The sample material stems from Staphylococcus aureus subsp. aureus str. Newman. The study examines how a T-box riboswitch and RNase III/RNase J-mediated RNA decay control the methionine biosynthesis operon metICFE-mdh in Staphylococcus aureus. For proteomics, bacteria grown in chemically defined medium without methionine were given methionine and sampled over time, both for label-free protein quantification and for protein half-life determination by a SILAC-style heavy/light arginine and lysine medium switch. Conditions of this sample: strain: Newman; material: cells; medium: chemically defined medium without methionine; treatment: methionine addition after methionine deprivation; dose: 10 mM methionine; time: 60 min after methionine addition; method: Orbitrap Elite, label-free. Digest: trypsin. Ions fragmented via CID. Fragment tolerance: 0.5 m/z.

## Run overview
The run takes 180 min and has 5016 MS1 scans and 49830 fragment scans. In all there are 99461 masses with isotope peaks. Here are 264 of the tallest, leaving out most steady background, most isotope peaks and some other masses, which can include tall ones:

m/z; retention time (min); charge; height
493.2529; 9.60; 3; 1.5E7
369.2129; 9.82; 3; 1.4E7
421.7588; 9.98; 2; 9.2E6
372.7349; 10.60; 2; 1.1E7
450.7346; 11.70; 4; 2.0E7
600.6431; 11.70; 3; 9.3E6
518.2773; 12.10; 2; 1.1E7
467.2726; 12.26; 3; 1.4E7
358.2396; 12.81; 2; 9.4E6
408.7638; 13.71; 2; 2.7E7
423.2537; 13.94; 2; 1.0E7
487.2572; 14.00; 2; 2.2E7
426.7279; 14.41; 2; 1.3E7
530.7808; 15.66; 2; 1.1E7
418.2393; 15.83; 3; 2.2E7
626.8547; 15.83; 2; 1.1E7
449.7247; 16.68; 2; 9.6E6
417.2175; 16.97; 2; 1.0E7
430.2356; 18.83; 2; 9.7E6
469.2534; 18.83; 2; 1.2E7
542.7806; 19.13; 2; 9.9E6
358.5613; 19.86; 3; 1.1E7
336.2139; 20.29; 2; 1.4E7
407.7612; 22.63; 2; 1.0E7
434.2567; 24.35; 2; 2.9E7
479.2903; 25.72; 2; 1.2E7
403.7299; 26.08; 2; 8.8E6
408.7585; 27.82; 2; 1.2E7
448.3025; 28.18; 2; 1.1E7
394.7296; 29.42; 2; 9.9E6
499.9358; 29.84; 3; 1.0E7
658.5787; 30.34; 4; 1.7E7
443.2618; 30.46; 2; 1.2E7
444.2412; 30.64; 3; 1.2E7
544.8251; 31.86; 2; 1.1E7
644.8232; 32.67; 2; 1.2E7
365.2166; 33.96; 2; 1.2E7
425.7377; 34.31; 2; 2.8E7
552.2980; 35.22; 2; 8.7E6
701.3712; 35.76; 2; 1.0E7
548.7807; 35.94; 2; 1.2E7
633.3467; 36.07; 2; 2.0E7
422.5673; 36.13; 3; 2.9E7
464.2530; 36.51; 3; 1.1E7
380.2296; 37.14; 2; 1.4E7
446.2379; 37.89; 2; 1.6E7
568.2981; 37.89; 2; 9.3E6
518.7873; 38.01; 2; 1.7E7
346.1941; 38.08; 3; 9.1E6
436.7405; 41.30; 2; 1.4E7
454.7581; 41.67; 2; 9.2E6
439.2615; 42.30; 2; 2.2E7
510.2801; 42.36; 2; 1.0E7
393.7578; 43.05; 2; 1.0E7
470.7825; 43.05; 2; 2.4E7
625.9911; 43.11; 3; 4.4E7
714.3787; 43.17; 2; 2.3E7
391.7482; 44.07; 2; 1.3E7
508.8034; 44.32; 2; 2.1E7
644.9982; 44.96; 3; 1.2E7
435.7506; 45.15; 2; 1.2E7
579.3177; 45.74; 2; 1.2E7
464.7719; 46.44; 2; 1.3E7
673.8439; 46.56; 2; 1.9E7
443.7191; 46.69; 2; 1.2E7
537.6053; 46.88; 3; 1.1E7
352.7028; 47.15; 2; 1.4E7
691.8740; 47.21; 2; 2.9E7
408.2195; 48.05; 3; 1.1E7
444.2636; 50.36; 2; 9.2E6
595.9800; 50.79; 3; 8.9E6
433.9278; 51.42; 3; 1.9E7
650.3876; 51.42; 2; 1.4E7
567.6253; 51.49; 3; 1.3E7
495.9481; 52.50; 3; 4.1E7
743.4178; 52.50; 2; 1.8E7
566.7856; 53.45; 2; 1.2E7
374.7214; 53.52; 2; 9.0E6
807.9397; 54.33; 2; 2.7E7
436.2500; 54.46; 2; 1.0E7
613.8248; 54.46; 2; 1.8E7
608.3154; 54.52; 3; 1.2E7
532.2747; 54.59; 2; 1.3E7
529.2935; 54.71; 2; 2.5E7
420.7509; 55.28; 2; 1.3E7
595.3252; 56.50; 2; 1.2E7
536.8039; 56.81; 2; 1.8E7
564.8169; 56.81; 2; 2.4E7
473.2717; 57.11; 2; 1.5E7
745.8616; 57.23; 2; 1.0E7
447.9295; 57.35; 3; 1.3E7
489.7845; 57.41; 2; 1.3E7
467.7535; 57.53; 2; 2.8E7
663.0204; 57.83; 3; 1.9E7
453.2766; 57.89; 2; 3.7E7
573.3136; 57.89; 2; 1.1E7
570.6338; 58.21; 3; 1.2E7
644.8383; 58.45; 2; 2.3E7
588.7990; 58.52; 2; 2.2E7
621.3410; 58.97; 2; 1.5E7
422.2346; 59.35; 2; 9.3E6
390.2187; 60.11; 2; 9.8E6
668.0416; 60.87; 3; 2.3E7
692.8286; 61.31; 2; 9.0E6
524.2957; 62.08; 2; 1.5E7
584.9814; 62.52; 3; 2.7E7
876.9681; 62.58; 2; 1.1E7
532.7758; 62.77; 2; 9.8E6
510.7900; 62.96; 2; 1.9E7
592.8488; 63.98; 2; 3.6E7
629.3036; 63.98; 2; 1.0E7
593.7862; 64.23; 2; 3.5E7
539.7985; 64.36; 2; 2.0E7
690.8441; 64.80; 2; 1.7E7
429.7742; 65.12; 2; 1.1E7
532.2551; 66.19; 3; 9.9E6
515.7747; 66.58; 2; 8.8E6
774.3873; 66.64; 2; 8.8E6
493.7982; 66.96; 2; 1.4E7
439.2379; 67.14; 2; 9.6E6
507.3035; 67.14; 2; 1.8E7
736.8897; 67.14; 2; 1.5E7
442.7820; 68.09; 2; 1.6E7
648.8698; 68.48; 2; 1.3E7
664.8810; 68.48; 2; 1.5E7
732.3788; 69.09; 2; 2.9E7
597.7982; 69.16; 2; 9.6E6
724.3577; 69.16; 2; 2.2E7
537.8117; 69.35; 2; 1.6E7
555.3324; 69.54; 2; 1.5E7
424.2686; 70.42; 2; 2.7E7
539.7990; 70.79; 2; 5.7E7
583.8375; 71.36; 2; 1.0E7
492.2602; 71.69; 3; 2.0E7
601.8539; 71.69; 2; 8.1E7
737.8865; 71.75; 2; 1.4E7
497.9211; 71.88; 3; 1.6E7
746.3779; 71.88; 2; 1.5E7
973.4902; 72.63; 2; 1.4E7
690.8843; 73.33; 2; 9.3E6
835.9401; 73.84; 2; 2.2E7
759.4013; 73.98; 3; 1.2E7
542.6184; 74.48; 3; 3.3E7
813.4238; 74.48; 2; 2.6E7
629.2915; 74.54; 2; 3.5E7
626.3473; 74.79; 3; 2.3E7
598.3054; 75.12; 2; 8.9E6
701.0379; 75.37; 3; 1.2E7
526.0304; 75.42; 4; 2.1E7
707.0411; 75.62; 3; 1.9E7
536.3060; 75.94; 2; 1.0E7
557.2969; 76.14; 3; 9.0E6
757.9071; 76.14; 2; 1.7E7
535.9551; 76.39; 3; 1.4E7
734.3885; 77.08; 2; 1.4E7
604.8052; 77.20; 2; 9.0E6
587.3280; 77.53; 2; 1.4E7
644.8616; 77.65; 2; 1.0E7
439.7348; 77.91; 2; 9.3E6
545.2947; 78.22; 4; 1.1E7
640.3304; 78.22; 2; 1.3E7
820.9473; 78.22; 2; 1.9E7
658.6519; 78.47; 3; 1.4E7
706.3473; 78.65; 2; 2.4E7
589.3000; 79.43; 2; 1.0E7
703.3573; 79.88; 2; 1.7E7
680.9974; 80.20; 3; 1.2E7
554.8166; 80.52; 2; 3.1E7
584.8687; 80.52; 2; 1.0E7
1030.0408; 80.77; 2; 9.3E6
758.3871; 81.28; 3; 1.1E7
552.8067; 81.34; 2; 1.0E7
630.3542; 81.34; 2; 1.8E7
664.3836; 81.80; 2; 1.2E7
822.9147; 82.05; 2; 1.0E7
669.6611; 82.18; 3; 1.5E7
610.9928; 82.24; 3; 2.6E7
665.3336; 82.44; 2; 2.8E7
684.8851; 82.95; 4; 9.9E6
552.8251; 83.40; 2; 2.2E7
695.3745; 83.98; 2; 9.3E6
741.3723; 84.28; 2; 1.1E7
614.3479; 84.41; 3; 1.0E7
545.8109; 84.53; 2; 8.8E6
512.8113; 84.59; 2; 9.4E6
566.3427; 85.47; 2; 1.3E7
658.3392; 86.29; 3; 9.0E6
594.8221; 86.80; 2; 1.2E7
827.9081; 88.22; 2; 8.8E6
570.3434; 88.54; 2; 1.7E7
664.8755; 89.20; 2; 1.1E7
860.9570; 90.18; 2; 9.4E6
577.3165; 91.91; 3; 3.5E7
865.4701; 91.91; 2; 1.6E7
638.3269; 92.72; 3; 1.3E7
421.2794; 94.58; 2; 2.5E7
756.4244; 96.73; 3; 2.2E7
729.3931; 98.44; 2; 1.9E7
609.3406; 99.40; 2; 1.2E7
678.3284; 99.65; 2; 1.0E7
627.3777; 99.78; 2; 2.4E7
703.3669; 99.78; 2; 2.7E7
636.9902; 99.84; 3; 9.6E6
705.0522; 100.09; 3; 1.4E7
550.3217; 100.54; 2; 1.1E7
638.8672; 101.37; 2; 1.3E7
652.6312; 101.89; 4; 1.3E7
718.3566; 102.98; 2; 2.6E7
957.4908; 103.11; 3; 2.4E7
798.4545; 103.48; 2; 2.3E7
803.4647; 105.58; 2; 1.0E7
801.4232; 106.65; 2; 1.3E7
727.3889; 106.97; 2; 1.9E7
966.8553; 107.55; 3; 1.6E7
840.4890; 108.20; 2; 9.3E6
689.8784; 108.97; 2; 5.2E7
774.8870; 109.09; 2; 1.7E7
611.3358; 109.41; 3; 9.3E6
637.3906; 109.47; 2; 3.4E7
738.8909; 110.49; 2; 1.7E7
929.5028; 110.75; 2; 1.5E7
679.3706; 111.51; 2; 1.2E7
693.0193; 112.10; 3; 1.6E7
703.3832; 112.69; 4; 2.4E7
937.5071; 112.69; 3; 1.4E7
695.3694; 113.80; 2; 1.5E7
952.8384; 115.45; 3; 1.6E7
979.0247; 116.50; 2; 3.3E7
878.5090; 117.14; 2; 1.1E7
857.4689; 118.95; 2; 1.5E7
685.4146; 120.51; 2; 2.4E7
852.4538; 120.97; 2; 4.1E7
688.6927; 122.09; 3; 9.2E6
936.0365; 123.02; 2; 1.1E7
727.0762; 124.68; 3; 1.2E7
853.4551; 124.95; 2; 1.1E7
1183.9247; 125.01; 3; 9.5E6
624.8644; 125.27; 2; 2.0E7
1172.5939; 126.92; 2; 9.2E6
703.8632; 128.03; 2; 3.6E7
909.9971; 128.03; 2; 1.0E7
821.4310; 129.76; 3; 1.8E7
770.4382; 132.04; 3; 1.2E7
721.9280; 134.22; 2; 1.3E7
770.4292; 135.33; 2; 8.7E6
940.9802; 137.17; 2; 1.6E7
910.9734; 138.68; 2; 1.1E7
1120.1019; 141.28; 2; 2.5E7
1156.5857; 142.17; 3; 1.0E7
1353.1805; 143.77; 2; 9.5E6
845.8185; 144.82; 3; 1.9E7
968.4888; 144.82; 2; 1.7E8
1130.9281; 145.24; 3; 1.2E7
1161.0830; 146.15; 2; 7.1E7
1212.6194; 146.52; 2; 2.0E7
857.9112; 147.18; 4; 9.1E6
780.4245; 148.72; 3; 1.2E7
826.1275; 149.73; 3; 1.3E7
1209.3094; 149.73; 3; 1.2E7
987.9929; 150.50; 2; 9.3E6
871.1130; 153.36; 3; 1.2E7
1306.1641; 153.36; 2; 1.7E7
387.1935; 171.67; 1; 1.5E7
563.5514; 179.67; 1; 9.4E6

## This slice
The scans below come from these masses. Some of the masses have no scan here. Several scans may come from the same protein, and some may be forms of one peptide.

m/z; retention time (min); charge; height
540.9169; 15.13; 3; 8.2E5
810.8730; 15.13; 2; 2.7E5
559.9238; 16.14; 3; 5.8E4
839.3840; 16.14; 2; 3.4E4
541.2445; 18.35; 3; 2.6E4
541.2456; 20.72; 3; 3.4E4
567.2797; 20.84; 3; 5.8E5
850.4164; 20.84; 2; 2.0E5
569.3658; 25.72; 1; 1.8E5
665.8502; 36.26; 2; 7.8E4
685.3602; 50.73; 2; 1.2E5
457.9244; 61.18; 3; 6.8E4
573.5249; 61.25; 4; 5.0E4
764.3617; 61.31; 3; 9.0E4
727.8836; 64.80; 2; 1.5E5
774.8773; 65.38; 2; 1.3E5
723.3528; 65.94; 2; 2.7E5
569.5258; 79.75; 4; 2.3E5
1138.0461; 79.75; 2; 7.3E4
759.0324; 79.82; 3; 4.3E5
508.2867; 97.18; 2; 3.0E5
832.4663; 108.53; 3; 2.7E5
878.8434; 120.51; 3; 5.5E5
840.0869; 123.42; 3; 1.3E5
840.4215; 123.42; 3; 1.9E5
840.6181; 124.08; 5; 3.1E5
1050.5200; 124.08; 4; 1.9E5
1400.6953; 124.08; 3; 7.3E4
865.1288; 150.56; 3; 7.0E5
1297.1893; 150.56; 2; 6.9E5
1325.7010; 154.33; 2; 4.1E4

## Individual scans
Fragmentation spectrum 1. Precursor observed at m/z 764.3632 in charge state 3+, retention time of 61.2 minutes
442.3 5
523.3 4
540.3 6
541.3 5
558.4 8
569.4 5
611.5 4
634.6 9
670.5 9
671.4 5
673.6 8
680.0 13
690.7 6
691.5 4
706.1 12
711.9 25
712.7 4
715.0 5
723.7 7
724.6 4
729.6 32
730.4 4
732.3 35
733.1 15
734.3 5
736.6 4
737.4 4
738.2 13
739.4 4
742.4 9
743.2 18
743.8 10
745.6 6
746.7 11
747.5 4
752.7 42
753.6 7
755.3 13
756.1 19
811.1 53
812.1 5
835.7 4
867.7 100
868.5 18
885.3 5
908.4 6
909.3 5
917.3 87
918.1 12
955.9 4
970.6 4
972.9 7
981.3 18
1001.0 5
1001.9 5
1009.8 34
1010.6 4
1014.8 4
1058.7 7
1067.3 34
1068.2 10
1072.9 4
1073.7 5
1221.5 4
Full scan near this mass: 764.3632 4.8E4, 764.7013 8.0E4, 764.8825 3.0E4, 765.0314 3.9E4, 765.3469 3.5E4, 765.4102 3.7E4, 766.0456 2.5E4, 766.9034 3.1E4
Peptide matches:
1. GTDGQVLVYHDM(ox)LNYGVEHK - 99%
From: 3-methyl-2-oxobutanoate hydroxymethyltransferase (panB, A6QK86)
Fragment ions: b6-H2O = 540.3, b6 = 558.4, y5 = 569.4, y10^2 = 611.5, y11^2 = 680.0, y18^3 = 711.9, y6 = 732.3, a8 = 742.4, y13^2 = 811.1, y14^2 = 867.7, y15^2 = 917.3, y16^2 = 981.3, y17^2 = 1009.8, y18^2 = 1067.3, b19^2 = 1072.9, y10 = 1221.5

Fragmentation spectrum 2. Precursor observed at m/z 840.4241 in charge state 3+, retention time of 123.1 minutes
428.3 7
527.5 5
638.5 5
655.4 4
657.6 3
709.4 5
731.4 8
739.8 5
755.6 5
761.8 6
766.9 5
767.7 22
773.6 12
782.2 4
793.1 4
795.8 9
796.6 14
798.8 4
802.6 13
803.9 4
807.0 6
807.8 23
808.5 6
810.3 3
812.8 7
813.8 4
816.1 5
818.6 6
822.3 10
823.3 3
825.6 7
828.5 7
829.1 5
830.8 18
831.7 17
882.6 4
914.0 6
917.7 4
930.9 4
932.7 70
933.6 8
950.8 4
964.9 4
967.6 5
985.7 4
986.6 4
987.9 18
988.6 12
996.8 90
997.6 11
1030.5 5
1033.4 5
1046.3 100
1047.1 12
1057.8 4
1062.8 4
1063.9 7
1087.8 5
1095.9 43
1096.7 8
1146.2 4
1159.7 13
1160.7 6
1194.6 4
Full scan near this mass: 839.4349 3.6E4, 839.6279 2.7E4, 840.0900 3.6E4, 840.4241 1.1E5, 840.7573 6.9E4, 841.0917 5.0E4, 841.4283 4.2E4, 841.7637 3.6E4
Peptide matches:
1. ISQVVQWSNVAM(ox)EIADKWQNR via the M+1 peak - 85%
From: UPF0478 protein SAV1739 (SAV1739, Q99TC5)
Fragment ions: b4 = 428.3, b5 = 527.5, b6 = 655.4, y5 = 731.4, y19^3 = 773.6, y13^2 = 795.8, y20^3 = 802.6, y14-H2O^2 or y14-NH3^2 = 830.8, y15^2 = 932.7, y16^2 = 996.8, y8 = 1030.5, y17^2 = 1046.3, y18^2 = 1095.9, y9 or y19^2 = 1159.7

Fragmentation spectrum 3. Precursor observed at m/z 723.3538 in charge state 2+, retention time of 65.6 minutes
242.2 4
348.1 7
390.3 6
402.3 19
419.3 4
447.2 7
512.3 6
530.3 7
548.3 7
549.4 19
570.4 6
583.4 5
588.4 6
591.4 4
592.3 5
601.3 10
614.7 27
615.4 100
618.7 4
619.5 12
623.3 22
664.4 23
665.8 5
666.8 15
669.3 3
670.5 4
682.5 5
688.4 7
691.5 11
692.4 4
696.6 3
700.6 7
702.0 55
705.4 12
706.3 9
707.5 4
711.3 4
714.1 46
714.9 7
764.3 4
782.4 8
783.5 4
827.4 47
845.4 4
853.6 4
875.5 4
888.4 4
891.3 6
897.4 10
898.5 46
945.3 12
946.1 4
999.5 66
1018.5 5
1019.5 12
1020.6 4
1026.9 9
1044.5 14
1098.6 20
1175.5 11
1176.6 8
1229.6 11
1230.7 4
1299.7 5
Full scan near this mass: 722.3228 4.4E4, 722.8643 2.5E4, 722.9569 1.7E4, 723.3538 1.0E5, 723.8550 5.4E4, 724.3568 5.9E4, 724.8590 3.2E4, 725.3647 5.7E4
Peptide matches:
1. ISM(ox)VTAYDFPSAK - 99%
From: 3-methyl-2-oxobutanoate hydroxymethyltransferase (panB, A6QK86)
Fragment ions: b3 = 348.1, y4 = 402.3, a4 = 419.3, b4 = 447.2, b5-H2O = 530.3, b5 = 548.3, y5 = 549.4, a6 = 591.4, b6-H2O = 601.3, b6 = 619.5, y11^2 = 623.3, y6 = 664.4, y12^2 = 666.8, precursor-H2O^2 = 714.1, b7-H2O = 764.3, b7 = 782.4, b7+i = 783.5, y7 = 827.4, b8 = 897.4, y8 = 898.5, y9 = 999.5, b9 = 1044.5, y10 = 1098.6, b12 = 1299.7

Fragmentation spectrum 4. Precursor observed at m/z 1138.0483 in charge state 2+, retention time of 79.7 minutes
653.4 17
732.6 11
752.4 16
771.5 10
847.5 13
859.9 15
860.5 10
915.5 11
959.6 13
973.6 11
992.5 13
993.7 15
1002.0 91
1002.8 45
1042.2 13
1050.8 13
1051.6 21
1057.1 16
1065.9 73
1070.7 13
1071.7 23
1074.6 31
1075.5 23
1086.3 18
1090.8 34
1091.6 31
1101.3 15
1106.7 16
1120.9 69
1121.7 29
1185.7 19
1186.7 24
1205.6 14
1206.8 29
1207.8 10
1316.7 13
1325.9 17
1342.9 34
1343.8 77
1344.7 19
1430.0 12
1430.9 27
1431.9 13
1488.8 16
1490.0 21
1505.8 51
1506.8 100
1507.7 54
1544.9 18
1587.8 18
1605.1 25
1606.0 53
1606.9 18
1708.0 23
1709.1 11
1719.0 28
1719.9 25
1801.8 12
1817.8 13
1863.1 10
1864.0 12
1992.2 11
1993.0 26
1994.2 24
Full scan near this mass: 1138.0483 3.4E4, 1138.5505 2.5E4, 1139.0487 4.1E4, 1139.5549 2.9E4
Relative to scan 1, this peptide measures about 15.99 Da lighter. The peaks in common include that scan's y6. Shifted by that mass, divided by the ion's charge: scan 1's y10 to 1205.6, y14^2 to 859.9, y17^2 to 1002.0.
Peptide matches:
1. GTDGQVLVYHDMLNYGVEHK - 99%
From: 3-methyl-2-oxobutanoate hydroxymethyltransferase (panB, A6QK86)
Fragment ions: b7-H2O = 653.4, y6 = 732.6, b8-H2O = 752.4, y14^2 = 859.9, b9-H2O = 915.5, y8 = 959.6, y17^2 = 1002.0, b10 = 1070.7, y9 = 1090.8, b11 = 1185.7, y10 = 1205.6, b12 = 1316.7, y11 = 1342.9, b13 = 1430.0, y12-NH3 = 1488.8, y12 = 1505.8, y13 = 1605.1, b17 = 1863.1, b17+i = 1864.0, b18 = 1992.2

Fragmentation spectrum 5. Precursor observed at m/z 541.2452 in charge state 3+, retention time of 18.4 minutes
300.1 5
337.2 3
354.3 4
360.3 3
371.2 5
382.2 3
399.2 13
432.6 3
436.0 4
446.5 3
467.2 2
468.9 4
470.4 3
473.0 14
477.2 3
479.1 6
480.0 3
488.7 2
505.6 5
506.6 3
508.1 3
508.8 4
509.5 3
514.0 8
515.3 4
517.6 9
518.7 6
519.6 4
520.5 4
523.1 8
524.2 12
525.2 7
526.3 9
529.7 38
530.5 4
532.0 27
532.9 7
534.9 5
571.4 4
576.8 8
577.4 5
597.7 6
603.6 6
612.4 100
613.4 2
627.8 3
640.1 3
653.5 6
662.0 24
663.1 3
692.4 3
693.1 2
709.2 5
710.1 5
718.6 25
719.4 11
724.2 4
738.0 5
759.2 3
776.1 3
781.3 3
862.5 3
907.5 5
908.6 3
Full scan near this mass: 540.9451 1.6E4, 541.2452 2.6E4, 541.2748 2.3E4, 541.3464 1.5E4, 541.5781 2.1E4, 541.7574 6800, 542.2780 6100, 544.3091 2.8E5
Peptide matches:
1. ANNVATDAN(deam)HSYTSR - 85%
From: UPF0478 protein SAV1739 (SAV1739, Q99TC5)
Fragment ions: b3 = 300.1, b4 = 399.2, b5 = 470.4, y4 or y9^2 = 526.3, b6 = 571.4, y11^2 = 612.4, y12^2 = 662.0, y13^2 = 718.6

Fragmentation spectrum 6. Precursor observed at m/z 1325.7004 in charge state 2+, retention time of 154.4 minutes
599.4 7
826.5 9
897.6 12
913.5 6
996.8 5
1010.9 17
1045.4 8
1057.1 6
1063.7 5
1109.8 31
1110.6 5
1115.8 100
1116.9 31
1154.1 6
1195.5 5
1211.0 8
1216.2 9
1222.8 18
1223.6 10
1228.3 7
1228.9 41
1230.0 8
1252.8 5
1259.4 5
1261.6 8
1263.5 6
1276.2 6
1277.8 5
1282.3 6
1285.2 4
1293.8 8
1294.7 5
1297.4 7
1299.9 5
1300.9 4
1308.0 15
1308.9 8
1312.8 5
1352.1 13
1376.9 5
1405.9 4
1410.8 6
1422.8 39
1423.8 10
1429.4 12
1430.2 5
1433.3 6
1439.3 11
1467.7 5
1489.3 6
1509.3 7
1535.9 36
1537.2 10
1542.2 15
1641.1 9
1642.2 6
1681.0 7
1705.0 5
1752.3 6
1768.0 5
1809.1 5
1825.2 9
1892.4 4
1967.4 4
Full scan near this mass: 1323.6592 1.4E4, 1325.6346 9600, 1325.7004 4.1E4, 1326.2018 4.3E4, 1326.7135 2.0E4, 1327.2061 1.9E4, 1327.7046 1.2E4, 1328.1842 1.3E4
Peptide matches:
1. (cam)-NVEQAGAVALVLEAIPNDLAEEISK - 40%
From: 3-methyl-2-oxobutanoate hydroxymethyltransferase (panB, A6QK86), if the peptide is right
Fragment ions: b5 = 599.4, b8 = 826.5, b9 = 897.6, y17^2 = 913.5, b10 = 1010.9, b11 = 1109.8, b11+i = 1110.6, y10 = 1115.8, y10+i = 1116.9, b12 = 1222.8, b12+i = 1223.6, y11 = 1228.9, y11+i = 1230.0, y12 = 1299.9, y12+i = 1300.9, b13 = 1352.1, b14-NH3 = 1405.9, y13-H2O = 1410.8, b14 = 1422.8, b14+i = 1423.8, b15 = 1535.9, y14 = 1542.2, y15 = 1641.1, y15+i = 1642.2, y17 = 1825.2

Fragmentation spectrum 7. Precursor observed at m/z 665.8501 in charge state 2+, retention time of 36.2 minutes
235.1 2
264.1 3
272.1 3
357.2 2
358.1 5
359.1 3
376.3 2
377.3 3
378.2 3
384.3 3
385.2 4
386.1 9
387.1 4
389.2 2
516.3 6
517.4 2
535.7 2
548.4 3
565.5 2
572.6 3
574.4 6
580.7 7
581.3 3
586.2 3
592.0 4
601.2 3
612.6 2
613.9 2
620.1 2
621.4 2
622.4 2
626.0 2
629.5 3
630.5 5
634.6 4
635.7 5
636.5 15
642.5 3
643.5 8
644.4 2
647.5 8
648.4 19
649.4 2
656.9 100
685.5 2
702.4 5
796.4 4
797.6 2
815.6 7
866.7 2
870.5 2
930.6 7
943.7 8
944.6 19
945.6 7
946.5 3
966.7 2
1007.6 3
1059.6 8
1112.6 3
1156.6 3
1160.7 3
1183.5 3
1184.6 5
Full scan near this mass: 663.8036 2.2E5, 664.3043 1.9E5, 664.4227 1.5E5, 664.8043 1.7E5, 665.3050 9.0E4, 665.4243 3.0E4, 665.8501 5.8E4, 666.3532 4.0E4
Peptide matches:
1. (cam)-LTEDIQGKVDR - 85%
From: UPF0478 protein SAV1739 (SAV1739, Q99TC5)
Fragment ions: y3 = 389.2, b4 = 516.3, y4 = 517.4, y5 = 574.4, precursor-H2O^2 = 656.9, y6 = 702.4, b7-H2O = 796.4, y7 = 815.6, y8 = 930.6, y9 = 1059.6, b10 = 1156.6, y10 = 1160.7

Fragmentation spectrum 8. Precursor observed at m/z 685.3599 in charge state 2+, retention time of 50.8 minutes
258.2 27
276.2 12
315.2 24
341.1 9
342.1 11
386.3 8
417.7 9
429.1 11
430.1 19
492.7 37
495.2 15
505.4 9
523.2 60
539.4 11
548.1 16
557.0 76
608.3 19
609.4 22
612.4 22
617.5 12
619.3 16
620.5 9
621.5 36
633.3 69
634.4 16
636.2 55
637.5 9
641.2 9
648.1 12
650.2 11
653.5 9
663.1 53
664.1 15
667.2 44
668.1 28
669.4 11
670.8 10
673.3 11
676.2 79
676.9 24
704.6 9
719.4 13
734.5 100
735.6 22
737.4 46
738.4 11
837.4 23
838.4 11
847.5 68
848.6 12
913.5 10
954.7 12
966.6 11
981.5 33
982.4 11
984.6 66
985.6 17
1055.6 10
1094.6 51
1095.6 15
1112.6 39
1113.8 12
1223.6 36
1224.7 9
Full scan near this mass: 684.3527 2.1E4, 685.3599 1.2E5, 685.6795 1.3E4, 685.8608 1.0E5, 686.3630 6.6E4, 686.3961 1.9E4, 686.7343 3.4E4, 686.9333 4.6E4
Peptide matches:
1. (cam)-AEGAHITPFIEK - 70%
From: 3-methyl-2-oxobutanoate hydroxymethyltransferase (panB, A6QK86), if the peptide is right
Fragment ions: b2 or y2-H2O = 258.2, y2 = 276.2, b3 = 315.2, b4 = 386.3, y8^2 = 492.7, a5 = 495.2, b5 = 523.2, y10^2 = 557.0, b11^2 or y11-H2O^2 = 612.4, y11^2 = 621.5, y5 = 633.3, y5+i = 634.4, b6 = 636.2, precursor-H2O^2 = 676.2, b7-H2O = 719.4, y6 = 734.5, y6+i = 735.6, b7 = 737.4, b7+i = 738.4, y7 = 847.5, y7+i = 848.6, b9 = 981.5, b9+i = 982.4, y8 = 984.6, y8+i = 985.6, y9 = 1055.6, b10 = 1094.6, y10 = 1112.6, y10+i = 1113.8, b11 = 1223.6

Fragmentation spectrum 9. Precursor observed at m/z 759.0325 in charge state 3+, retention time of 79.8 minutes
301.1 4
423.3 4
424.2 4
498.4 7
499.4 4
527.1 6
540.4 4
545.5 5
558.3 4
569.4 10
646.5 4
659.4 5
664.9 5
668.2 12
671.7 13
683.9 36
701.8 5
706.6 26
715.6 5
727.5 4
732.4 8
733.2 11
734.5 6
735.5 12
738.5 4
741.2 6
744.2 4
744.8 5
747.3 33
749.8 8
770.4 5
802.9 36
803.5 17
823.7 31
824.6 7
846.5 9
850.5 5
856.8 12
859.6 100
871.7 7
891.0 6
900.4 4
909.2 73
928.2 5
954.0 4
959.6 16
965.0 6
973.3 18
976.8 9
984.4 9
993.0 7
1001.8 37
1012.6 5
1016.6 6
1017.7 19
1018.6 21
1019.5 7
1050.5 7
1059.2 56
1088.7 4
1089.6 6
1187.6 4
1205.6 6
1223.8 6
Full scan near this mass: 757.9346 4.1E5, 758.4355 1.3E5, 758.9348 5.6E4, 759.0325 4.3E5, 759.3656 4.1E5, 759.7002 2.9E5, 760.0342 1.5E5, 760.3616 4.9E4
The same neutral mass as scan 4, in a different charge state and at about the same time. The peaks in common include that scan's y6, y8, y10, y14^2 and y17^2.
Peptide matches:
1. GTDGQVLVYHDMLNYGVEHK - 99%
From: 3-methyl-2-oxobutanoate hydroxymethyltransferase (panB, A6QK86)
Fragment ions: b6-H2O = 540.4, b6 = 558.3, y5 = 569.4, y17^3 = 668.2, y11^2 = 671.7, b13-H2O^2 or y18^3 = 706.6, b13^2 = 715.6, y6 = 732.4, b8 = 770.4, y13^2 = 802.9, y7 = 846.5, y14-H2O^2 = 850.5, y14^2 = 859.6, y15^2 = 909.2, y8 = 959.6, y16^2 = 973.3, y17^2 = 1001.8, y18^2 = 1059.2, y10-H2O = 1187.6, y10 = 1205.6

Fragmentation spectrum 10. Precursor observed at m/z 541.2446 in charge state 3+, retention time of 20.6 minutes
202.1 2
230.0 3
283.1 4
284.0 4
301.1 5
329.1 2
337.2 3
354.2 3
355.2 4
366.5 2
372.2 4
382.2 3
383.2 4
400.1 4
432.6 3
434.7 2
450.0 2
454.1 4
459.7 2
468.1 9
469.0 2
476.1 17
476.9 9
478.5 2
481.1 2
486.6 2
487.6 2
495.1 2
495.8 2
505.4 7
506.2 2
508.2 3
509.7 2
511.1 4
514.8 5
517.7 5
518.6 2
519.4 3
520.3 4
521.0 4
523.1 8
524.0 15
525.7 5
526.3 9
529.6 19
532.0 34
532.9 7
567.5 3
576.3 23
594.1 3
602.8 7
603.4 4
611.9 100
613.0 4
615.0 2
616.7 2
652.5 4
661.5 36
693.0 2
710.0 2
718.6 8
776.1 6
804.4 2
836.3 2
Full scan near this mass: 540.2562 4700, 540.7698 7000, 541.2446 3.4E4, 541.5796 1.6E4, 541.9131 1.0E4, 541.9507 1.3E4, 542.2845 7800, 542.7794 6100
Peptide matches:
1. AN(deam)NVATDANHSYTSR - 55%
2. ANN(deam)VATDANHSYTSR - 40%
The doubt is over which residue is modified.
From: UPF0478 protein SAV1739 (SAV1739, Q99TC5)
Fragment ions for the leading candidate: b3 = 301.1, b4-H2O = 382.2, b4 = 400.1, y8^2 = 468.1, b10^2 = 505.4, y4 = 526.3, y10^2 = 576.3, y11^2 = 611.9, y12^2 = 661.5, y13^2 = 718.6

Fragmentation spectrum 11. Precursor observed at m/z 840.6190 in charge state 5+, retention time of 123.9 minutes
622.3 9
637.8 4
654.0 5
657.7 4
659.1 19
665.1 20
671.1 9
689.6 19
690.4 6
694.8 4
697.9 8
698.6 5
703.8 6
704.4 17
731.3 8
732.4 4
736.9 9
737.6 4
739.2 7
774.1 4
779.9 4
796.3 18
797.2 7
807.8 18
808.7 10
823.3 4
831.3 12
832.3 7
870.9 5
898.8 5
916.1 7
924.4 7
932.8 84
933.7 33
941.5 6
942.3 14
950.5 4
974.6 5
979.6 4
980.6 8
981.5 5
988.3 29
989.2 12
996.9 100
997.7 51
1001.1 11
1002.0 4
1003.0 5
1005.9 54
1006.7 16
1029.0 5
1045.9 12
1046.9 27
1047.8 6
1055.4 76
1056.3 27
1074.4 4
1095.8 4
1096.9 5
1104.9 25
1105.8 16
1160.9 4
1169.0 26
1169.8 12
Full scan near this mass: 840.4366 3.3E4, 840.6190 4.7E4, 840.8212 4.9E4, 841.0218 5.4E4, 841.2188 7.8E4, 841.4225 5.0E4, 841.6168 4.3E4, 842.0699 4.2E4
Peptide matches:
1. VTNSITHNISQNEDKISQVVQWSNVAM(ox)EIADKWQNR - 90%
From: UPF0478 protein SAV1739 (SAV1739, Q99TC5)
Fragment ions: y11^2 = 689.6, y5 = 731.3, y5+i = 732.4, b20^3 = 736.9, b9 = 980.6, b9+i = 981.5, b18^2 = 1005.9, y17^2 or b19-H2O^2 = 1045.9, b19^2 = 1055.4, b20^2 = 1104.9, b21^2 = 1169.0

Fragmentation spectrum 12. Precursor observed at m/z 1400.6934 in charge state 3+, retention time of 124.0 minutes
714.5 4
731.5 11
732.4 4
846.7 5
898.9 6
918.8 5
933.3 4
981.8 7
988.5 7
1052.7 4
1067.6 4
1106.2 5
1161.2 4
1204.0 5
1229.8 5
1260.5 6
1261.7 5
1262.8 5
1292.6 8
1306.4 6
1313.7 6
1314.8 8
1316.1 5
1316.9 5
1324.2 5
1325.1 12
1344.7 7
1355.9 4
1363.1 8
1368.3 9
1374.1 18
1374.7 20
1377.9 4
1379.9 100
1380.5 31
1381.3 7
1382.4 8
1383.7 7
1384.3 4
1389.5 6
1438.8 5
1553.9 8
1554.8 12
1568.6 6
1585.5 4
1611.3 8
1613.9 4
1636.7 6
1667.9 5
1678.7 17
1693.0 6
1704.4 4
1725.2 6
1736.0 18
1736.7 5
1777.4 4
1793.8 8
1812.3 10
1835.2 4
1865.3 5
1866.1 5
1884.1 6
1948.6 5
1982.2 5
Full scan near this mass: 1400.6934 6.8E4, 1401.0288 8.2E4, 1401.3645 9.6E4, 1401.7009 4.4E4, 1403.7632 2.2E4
Peptide matches:
1. VTNSITHNISQNEDKISQVVQWSNVAM(ox)EIADKWQNR via the M+1 peak - 40%
2. VTNSITHNISQNEDKISQVVQWSN(deam)VAM(ox)EIADKWQNR - 25%
3. VTNSITHNISQNEDKISQVVQWSNVAM(ox)EIADKWQN(deam)R - 10%
4. VTNSITHNISQNEDKISQVVQWSNVAM(ox)EIADKWQ(deam)NR - 5%
From: UPF0478 protein SAV1739 (SAV1739, Q99TC5), if the peptide is right
Fragment ions for the leading candidate: y5-NH3 = 714.5, y5 = 731.5, y5+i = 732.4, y6 = 846.7, b10 = 1067.6, b12-NH3 = 1292.6, y23^2 = 1381.3, b13 = 1438.8, b14 = 1553.9, b28^2 = 1585.5

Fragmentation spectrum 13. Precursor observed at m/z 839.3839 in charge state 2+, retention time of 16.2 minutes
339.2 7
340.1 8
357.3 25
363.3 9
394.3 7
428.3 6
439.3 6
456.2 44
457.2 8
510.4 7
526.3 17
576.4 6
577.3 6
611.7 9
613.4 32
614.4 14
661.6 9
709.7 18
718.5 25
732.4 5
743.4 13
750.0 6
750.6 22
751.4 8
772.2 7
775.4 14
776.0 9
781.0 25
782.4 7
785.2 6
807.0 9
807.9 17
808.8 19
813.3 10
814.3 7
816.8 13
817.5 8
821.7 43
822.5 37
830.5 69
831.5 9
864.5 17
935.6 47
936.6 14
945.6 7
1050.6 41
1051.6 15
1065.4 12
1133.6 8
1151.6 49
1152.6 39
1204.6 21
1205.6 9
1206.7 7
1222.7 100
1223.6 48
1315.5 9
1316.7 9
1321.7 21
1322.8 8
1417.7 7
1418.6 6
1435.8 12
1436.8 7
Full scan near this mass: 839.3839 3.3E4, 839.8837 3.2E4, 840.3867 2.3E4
Peptide matches:
1. (cam)-ANNVATDANHSYTSR - 90%
From: UPF0478 protein SAV1739 (SAV1739, Q99TC5)
Fragment ions: b3-H2O = 339.2, b3-NH3 = 340.1, b3 = 357.3, y3 = 363.3, a4 = 428.3, b4-NH3 = 439.3, b4 = 456.2, b4+i = 457.2, b5-NH3 = 510.4, y4 = 526.3, y10^2 = 576.4, y5 = 613.4, y5+i = 614.4, y12^2 = 661.6, y13^2 = 718.5, y6-H2O = 732.4, b7 = 743.4, y6 = 750.6, y6+i = 751.4, y14^2 = 775.4, precursor-H2O^2 = 830.5, y7 = 864.5, y8 = 935.6, y8+i = 936.6, y9 = 1050.6, y9+i = 1051.6, b10 = 1065.4, y10-H2O = 1133.6, y10 = 1151.6, y11-H2O = 1204.6, y11 = 1222.7, y11+i = 1223.6, y12 = 1321.7, y12+i = 1322.8, y13-H2O = 1417.7, y13-H2O+i = 1418.6, y13 = 1435.8, y13+i = 1436.8

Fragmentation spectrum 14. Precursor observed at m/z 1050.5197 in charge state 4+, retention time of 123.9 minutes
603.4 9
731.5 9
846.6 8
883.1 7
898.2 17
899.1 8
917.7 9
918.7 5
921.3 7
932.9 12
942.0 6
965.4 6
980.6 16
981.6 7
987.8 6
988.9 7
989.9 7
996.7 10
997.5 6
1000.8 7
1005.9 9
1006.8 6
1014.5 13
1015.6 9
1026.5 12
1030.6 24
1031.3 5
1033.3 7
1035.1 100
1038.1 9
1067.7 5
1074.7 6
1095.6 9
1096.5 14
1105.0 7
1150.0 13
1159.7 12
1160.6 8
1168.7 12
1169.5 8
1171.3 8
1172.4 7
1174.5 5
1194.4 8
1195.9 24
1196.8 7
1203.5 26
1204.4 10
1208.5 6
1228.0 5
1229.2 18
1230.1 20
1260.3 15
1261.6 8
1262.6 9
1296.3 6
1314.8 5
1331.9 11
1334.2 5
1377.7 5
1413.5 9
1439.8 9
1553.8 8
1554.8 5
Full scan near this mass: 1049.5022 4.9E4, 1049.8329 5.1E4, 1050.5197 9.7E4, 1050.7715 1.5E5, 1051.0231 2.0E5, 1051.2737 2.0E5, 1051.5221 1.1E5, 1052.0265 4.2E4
Same neutral mass as scan 11, at another charge and at about the same time. The peaks in common include scan 11's b9, b18^2, b21^2 and y5.
Peptide matches:
1. VTNSITHNISQNEDKISQVVQWSNVAM(ox)EIADKWQNR - 99%
From: UPF0478 protein SAV1739 (SAV1739, Q99TC5)
Fragment ions: y4 = 603.4, y5 = 731.5, y6 = 846.6, b16^2 = 898.2, y7 = 917.7, y7+i = 918.7, b9 = 980.6, b9+i = 981.6, y16^2 or b18-H2O^2 = 996.7, b18^2 = 1005.9, b27^3 = 1014.5, y8 = 1030.6, b10 = 1067.7, y29^3 = 1150.0, y9 = 1159.7, y9+i = 1160.6, b21^2 = 1168.7, y20^2 = 1203.5, y31^3 = 1229.2, y22-H2O^2 = 1314.8, y11 = 1377.7, b14 = 1553.8, b14+i = 1554.8

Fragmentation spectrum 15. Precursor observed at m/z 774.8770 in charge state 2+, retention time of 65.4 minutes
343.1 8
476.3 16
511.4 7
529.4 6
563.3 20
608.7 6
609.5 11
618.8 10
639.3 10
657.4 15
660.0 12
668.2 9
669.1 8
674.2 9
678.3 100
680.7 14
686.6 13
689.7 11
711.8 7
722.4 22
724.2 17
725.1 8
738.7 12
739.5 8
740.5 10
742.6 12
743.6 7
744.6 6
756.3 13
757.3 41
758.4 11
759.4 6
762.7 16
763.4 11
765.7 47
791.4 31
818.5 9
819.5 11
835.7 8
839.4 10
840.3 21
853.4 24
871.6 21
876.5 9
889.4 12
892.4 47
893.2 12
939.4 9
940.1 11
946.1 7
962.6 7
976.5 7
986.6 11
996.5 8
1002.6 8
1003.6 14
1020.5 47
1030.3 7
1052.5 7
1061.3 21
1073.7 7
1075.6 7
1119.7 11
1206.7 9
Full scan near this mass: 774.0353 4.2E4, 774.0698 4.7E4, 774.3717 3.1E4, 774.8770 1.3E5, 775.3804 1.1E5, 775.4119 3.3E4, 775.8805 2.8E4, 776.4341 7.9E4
Peptide matches:
1. GIGDSVQTLN(deam)SSVDR - 99%
From: UPF0478 protein SAV1739 (SAV1739, Q99TC5)
Fragment ions: b4 = 343.1, y4 = 476.3, b6-H2O = 511.4, b6 = 529.4, y5 = 563.3, b7-H2O = 639.3, b7 = 657.4, y6 = 678.3, b8-H2O = 740.5, precursor-H2O^2 = 765.7, y7 = 791.4, b9-H2O = 853.4, b9 = 871.6, y8 = 892.4, y8+i = 893.2, b10 = 986.6, y9-H2O = 1002.6, y9-NH3 = 1003.6, y9 = 1020.5, b11 = 1073.7, y10 = 1119.7, y11 = 1206.7

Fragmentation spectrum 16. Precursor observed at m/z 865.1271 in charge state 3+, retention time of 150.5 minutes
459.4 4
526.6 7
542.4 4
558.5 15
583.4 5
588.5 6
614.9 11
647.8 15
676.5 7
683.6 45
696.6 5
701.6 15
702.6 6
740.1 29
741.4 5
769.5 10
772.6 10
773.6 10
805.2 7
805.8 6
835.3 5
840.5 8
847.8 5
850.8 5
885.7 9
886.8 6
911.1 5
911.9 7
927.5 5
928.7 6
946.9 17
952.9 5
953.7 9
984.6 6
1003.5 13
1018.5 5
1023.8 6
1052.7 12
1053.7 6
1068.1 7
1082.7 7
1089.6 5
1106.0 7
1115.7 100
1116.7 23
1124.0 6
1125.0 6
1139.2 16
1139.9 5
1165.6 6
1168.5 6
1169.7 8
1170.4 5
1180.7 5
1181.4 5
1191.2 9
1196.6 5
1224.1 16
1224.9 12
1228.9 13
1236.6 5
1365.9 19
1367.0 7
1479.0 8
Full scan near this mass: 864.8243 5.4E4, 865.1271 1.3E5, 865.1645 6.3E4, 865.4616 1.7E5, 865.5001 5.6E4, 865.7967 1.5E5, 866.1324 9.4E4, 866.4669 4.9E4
Peptide matches:
1. NVEQAGAVALVLEAIPNDLAEEISK - 90%
From: 3-methyl-2-oxobutanoate hydroxymethyltransferase (panB, A6QK86)
Fragment ions: y4-NH3 = 459.4, b5 = 542.4, y10^2 = 558.5, b12^2 = 583.4, y5-NH3 = 588.5, y11^2 = 614.9, b13^2 = 647.8, y6 = 676.5, b14^2 = 683.6, b15^2 = 740.1, b8 = 769.5, b9 = 840.5, b10 = 953.7, b11 = 1052.7, b11+i = 1053.7, y10 = 1115.7, y10+i = 1116.7, b12 = 1165.6, b23^2 = 1180.7, b24^2 = 1224.1, y11 = 1228.9, b14 = 1365.9, b14+i = 1367.0, b15 = 1479.0

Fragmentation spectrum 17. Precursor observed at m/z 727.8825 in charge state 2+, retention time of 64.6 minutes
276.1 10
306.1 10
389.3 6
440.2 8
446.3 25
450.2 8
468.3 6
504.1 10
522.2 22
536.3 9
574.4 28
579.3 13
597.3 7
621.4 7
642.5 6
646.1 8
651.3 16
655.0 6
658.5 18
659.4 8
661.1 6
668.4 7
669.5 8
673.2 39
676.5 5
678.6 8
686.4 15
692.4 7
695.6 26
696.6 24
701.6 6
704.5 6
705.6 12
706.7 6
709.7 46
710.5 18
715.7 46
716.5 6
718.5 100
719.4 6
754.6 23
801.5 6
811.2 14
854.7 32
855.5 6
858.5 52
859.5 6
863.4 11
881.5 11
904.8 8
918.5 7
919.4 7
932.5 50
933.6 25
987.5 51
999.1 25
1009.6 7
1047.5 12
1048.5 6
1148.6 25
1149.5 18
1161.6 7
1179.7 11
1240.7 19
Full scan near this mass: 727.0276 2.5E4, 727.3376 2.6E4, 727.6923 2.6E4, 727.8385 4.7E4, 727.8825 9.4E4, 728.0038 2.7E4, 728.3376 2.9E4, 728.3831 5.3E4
Peptide matches:
1. TLD(-h2o)GVEGQVQGITR - 50%
2. T(-h2o)LDGVEGQVQGITR - 35%
The doubt is over which residue is modified.
From: UPF0478 protein SAV1739 (SAV1739, Q99TC5)
Fragment ions for the leading candidate: y2 = 276.1, y3 = 389.3, a5 = 440.2, y4 = 446.3, b5-H2O = 450.2, b5 = 468.3, y5 = 574.4, b6-H2O = 579.3, b6 = 597.3, y13-H2O^2 = 668.4, y6 = 673.2, precursor-H2O^2 = 718.5, y7 = 801.5, y8 = 858.5, y8+i = 859.5, b9-H2O = 863.4, b9 = 881.5, y9 = 987.5, b10 = 1009.6, b12-H2O = 1161.6, b12 = 1179.7, y12 = 1240.7

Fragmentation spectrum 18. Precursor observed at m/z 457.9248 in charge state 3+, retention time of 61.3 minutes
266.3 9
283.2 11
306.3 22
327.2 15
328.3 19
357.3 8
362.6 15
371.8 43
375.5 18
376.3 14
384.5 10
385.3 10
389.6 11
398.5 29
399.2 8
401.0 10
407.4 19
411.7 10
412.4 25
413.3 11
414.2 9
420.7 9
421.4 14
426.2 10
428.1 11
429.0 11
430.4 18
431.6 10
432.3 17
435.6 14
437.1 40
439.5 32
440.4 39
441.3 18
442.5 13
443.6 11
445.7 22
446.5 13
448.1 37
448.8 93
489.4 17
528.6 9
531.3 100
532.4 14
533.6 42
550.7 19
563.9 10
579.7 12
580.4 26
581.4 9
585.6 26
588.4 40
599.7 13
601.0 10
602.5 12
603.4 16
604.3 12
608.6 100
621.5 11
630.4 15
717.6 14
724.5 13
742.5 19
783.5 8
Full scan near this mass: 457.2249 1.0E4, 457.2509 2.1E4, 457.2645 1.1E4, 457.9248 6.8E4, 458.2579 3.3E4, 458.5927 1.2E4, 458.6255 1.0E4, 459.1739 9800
Peptide matches:
1. (cam)-VDRLNSVVDAVK - 75%
From: UPF0478 protein SAV1739 (SAV1739, Q99TC5), if the peptide is right
Fragment ions: b6^2 = 371.8, b7^2 = 421.4, y4 = 432.3, b9^2 = 528.6, y5 = 531.3, y5+i = 532.4, b10^2 = 563.9, y11^2 = 608.6, y6 = 630.4, y7 = 717.6, b6 = 742.5

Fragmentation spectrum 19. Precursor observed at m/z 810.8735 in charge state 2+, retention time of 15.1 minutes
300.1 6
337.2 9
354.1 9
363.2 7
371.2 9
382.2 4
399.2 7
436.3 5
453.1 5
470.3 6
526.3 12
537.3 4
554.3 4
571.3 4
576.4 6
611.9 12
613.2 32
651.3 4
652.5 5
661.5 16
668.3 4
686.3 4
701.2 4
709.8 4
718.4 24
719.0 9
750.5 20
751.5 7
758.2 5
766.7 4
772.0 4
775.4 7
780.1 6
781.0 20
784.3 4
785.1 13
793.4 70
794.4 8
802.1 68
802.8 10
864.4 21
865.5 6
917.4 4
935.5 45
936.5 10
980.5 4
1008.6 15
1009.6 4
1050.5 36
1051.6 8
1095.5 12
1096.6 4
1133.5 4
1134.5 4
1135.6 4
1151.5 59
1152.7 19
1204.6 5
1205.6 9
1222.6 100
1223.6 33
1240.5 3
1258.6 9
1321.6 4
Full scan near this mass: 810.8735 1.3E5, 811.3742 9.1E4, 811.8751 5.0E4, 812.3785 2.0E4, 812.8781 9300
Compared with scan 13, the neutral mass is about 57.02 Da lighter. Shared peaks include that scan's y9, y10, y10^2, y11, y12, y12^2, y13^2 and y14^2. Moved by the same mass: scan 13's b3 to 300.1, b4 to 399.2, b7 to 686.3, b10 to 1008.6.
Peptide matches:
1. ANNVATDANHSYTSR - 99%
From: UPF0478 protein SAV1739 (SAV1739, Q99TC5)
Fragment ions: b3 = 300.1, y3 = 363.2, a4 = 371.2, b4-NH3 = 382.2, b4 = 399.2, b5-NH3 = 453.1, b5 = 470.3, y4 = 526.3, b6-NH3 = 554.3, b6 = 571.3, y10^2 = 576.4, y11^2 = 611.9, y5 = 613.2, y12^2 = 661.5, b7-H2O = 668.3, b7 = 686.3, y13^2 = 718.4, y6 = 750.5, y6+i = 751.5, y14^2 = 775.4, precursor-H2O^2 = 802.1, y7 = 864.4, y7+i = 865.5, y8-H2O = 917.4, y8 = 935.5, y8+i = 936.5, a10 = 980.5, b10 = 1008.6, b10+i = 1009.6, y9 = 1050.5, y9+i = 1051.6, b11 = 1095.5, b11+i = 1096.6, y10-H2O = 1133.5, y10-NH3 = 1134.5, y10-NH3+i = 1135.6, y10 = 1151.5, y10+i = 1152.7, y11-H2O = 1204.6, y11-NH3 = 1205.6, y11 = 1222.6, y11+i = 1223.6, b12-H2O = 1240.5, b12 = 1258.6, y12 = 1321.6

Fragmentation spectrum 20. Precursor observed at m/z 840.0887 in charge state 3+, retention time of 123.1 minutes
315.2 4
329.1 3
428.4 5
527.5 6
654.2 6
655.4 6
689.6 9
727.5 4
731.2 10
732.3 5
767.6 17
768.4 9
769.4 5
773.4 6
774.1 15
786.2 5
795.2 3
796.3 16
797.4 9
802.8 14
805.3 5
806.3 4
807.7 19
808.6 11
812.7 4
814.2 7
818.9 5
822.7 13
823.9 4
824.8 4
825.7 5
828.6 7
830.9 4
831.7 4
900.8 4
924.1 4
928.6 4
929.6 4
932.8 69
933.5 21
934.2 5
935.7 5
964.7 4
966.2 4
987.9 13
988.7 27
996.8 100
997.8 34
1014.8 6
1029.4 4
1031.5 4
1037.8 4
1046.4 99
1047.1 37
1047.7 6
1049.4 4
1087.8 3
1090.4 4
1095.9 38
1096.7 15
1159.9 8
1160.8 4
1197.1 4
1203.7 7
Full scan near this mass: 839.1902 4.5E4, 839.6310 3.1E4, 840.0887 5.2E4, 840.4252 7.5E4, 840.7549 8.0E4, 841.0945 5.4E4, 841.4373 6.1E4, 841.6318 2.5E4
Peptide matches:
1. ISQVVQWSNVAM(ox)EIADKWQNR - 90%
From: UPF0478 protein SAV1739 (SAV1739, Q99TC5)
Fragment ions: b3 = 329.1, b4 = 428.4, b5 = 527.5, y11^2 = 689.6, y5 or y18^3 = 731.2, y13^2 = 796.3, y20^3 = 802.8, b8 = 928.6, y15^2 = 932.8, y16-H2O^2 or y16-NH3^2 = 987.9, y16^2 = 996.8, y17^2 = 1046.4, y18^2 = 1095.9, y19^2 = 1159.9

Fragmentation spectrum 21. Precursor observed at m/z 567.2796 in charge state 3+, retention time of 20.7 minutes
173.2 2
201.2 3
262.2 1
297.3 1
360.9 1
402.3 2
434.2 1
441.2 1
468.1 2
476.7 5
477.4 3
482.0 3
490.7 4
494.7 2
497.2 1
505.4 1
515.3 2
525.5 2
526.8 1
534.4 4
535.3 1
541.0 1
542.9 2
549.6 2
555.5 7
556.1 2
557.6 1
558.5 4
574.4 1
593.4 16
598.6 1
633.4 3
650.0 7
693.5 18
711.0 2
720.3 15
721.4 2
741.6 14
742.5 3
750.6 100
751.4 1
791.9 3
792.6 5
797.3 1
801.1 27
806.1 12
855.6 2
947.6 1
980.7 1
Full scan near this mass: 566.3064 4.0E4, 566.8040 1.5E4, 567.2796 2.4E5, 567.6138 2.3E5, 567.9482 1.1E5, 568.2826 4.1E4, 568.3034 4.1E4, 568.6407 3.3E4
Peptide matches:
1. VTNSITHNISQNEDK - 99%
From: UPF0478 protein SAV1739 (SAV1739, Q99TC5)
Fragment ions: a2 = 173.2, b2 = 201.2, b9-H2O^2 = 482.0, b9^2 = 490.7, b5 = 515.3, y9^2 = 542.9, y10^2 = 593.4, y5 = 633.4, y11^2 = 650.0, y12^2 = 693.5, y6 = 720.3, y6+i = 721.4, y13-H2O^2 = 741.6, y13^2 = 750.6, y14^2 = 801.1

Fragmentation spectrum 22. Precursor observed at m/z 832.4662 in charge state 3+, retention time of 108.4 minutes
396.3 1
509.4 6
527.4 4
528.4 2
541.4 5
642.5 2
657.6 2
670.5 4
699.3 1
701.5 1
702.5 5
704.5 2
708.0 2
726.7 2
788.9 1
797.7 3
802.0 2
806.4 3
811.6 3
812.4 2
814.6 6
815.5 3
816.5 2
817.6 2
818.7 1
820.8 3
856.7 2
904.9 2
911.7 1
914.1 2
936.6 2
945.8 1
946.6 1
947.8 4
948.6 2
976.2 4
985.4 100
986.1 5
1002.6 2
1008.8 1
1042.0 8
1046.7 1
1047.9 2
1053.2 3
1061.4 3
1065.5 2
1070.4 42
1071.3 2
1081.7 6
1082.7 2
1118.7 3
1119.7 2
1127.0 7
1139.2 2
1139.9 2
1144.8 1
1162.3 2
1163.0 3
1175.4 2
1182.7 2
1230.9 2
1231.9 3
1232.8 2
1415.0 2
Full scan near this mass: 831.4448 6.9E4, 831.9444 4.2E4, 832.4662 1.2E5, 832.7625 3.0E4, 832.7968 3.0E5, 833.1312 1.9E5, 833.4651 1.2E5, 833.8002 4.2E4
Peptide matches:
1. ATAIGIPVVAHLGLTPQSVGVM(ox)GYK - 90%
From: 3-methyl-2-oxobutanoate hydroxymethyltransferase (panB, A6QK86)
Fragment ions: b6-H2O = 509.4, b6 = 527.4, b6+i = 528.4, y10^2 = 541.4, y6 = 670.5, y15^2 = 802.0, b17-H2O^2 = 811.6, b17^2 = 820.8, y19-H2O^2 = 976.2, y19^2 = 985.4, y20^2 = 1042.0, y21-H2O^2 = 1061.4, y21^2 = 1070.4, y10 = 1081.7, y10+i = 1082.7, y22^2 = 1127.0, b24^2 = 1175.4

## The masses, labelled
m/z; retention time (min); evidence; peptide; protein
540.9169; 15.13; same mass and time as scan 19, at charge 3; ANNVATDANHSYTSR; SAV1739
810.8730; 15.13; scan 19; ANNVATDANHSYTSR; SAV1739
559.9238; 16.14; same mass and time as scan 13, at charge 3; (cam)-ANNVATDANHSYTSR; SAV1739
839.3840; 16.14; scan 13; (cam)-ANNVATDANHSYTSR; SAV1739
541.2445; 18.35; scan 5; ANNVATDAN(deam)HSYTSR; SAV1739
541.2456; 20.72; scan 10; AN(deam)NVATDANHSYTSR (site uncertain); SAV1739
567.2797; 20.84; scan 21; VTNSITHNISQNEDK; SAV1739
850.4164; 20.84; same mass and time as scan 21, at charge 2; VTNSITHNISQNEDK; SAV1739
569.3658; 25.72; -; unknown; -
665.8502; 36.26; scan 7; (cam)-LTEDIQGKVDR; SAV1739
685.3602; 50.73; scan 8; (cam)-AEGAHITPFIEK (uncertain); panB, if the peptide is right
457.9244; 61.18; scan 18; (cam)-VDRLNSVVDAVK (uncertain); SAV1739, if the peptide is right
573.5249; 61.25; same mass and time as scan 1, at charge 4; GTDGQVLVYHDM(ox)LNYGVEHK; panB
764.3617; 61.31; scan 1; GTDGQVLVYHDM(ox)LNYGVEHK; panB
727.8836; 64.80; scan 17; TLD(-h2o)GVEGQVQGITR (site uncertain); SAV1739
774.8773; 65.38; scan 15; GIGDSVQTLN(deam)SSVDR; SAV1739
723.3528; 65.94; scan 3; ISM(ox)VTAYDFPSAK; panB
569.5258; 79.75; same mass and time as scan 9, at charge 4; GTDGQVLVYHDMLNYGVEHK; panB
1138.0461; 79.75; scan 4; GTDGQVLVYHDMLNYGVEHK; panB
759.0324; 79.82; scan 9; GTDGQVLVYHDMLNYGVEHK; panB
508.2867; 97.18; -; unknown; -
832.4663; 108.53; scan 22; ATAIGIPVVAHLGLTPQSVGVM(ox)GYK; panB
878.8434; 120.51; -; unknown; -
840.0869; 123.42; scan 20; ISQVVQWSNVAM(ox)EIADKWQNR; SAV1739
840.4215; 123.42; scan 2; ISQVVQWSNVAM(ox)EIADKWQNR via the M+1 peak; SAV1739
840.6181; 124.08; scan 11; VTNSITHNISQNEDKISQVVQWSNVAM(ox)EIADKWQNR; SAV1739
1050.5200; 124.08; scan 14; VTNSITHNISQNEDKISQVVQWSNVAM(ox)EIADKWQNR; SAV1739
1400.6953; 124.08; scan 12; VTNSITHNISQNEDKISQVVQWSNVAM(ox)EIADKWQNR via the M+1 peak (only a guess); SAV1739, if the peptide is right
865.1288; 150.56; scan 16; NVEQAGAVALVLEAIPNDLAEEISK; panB
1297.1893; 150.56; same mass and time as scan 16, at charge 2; NVEQAGAVALVLEAIPNDLAEEISK; panB
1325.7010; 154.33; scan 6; (cam)-NVEQAGAVALVLEAIPNDLAEEISK (only a guess); panB, if the peptide is right

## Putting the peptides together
- Scans 1, 3, 4, 9, 16 and 22: 4 peptides of 3-methyl-2-oxobutanoate hydroxymethyltransferase (panB, A6QK86). These scans cover residues 17-29, 125-149, 167-191 and 205-224 of its 272 residues. Scans 6 and 8 may belong here too.
- Scans 2, 5, 7, 10, 11, 13, 14, 15, 17, 19, 20 and 21: 7 peptides of UPF0478 protein SAV1739 (SAV1739, Q99TC5). These scans cover residues 40-53, 65-75, 85-135 and 146-160 of its 163 residues. Scans 12 and 18 may belong here too.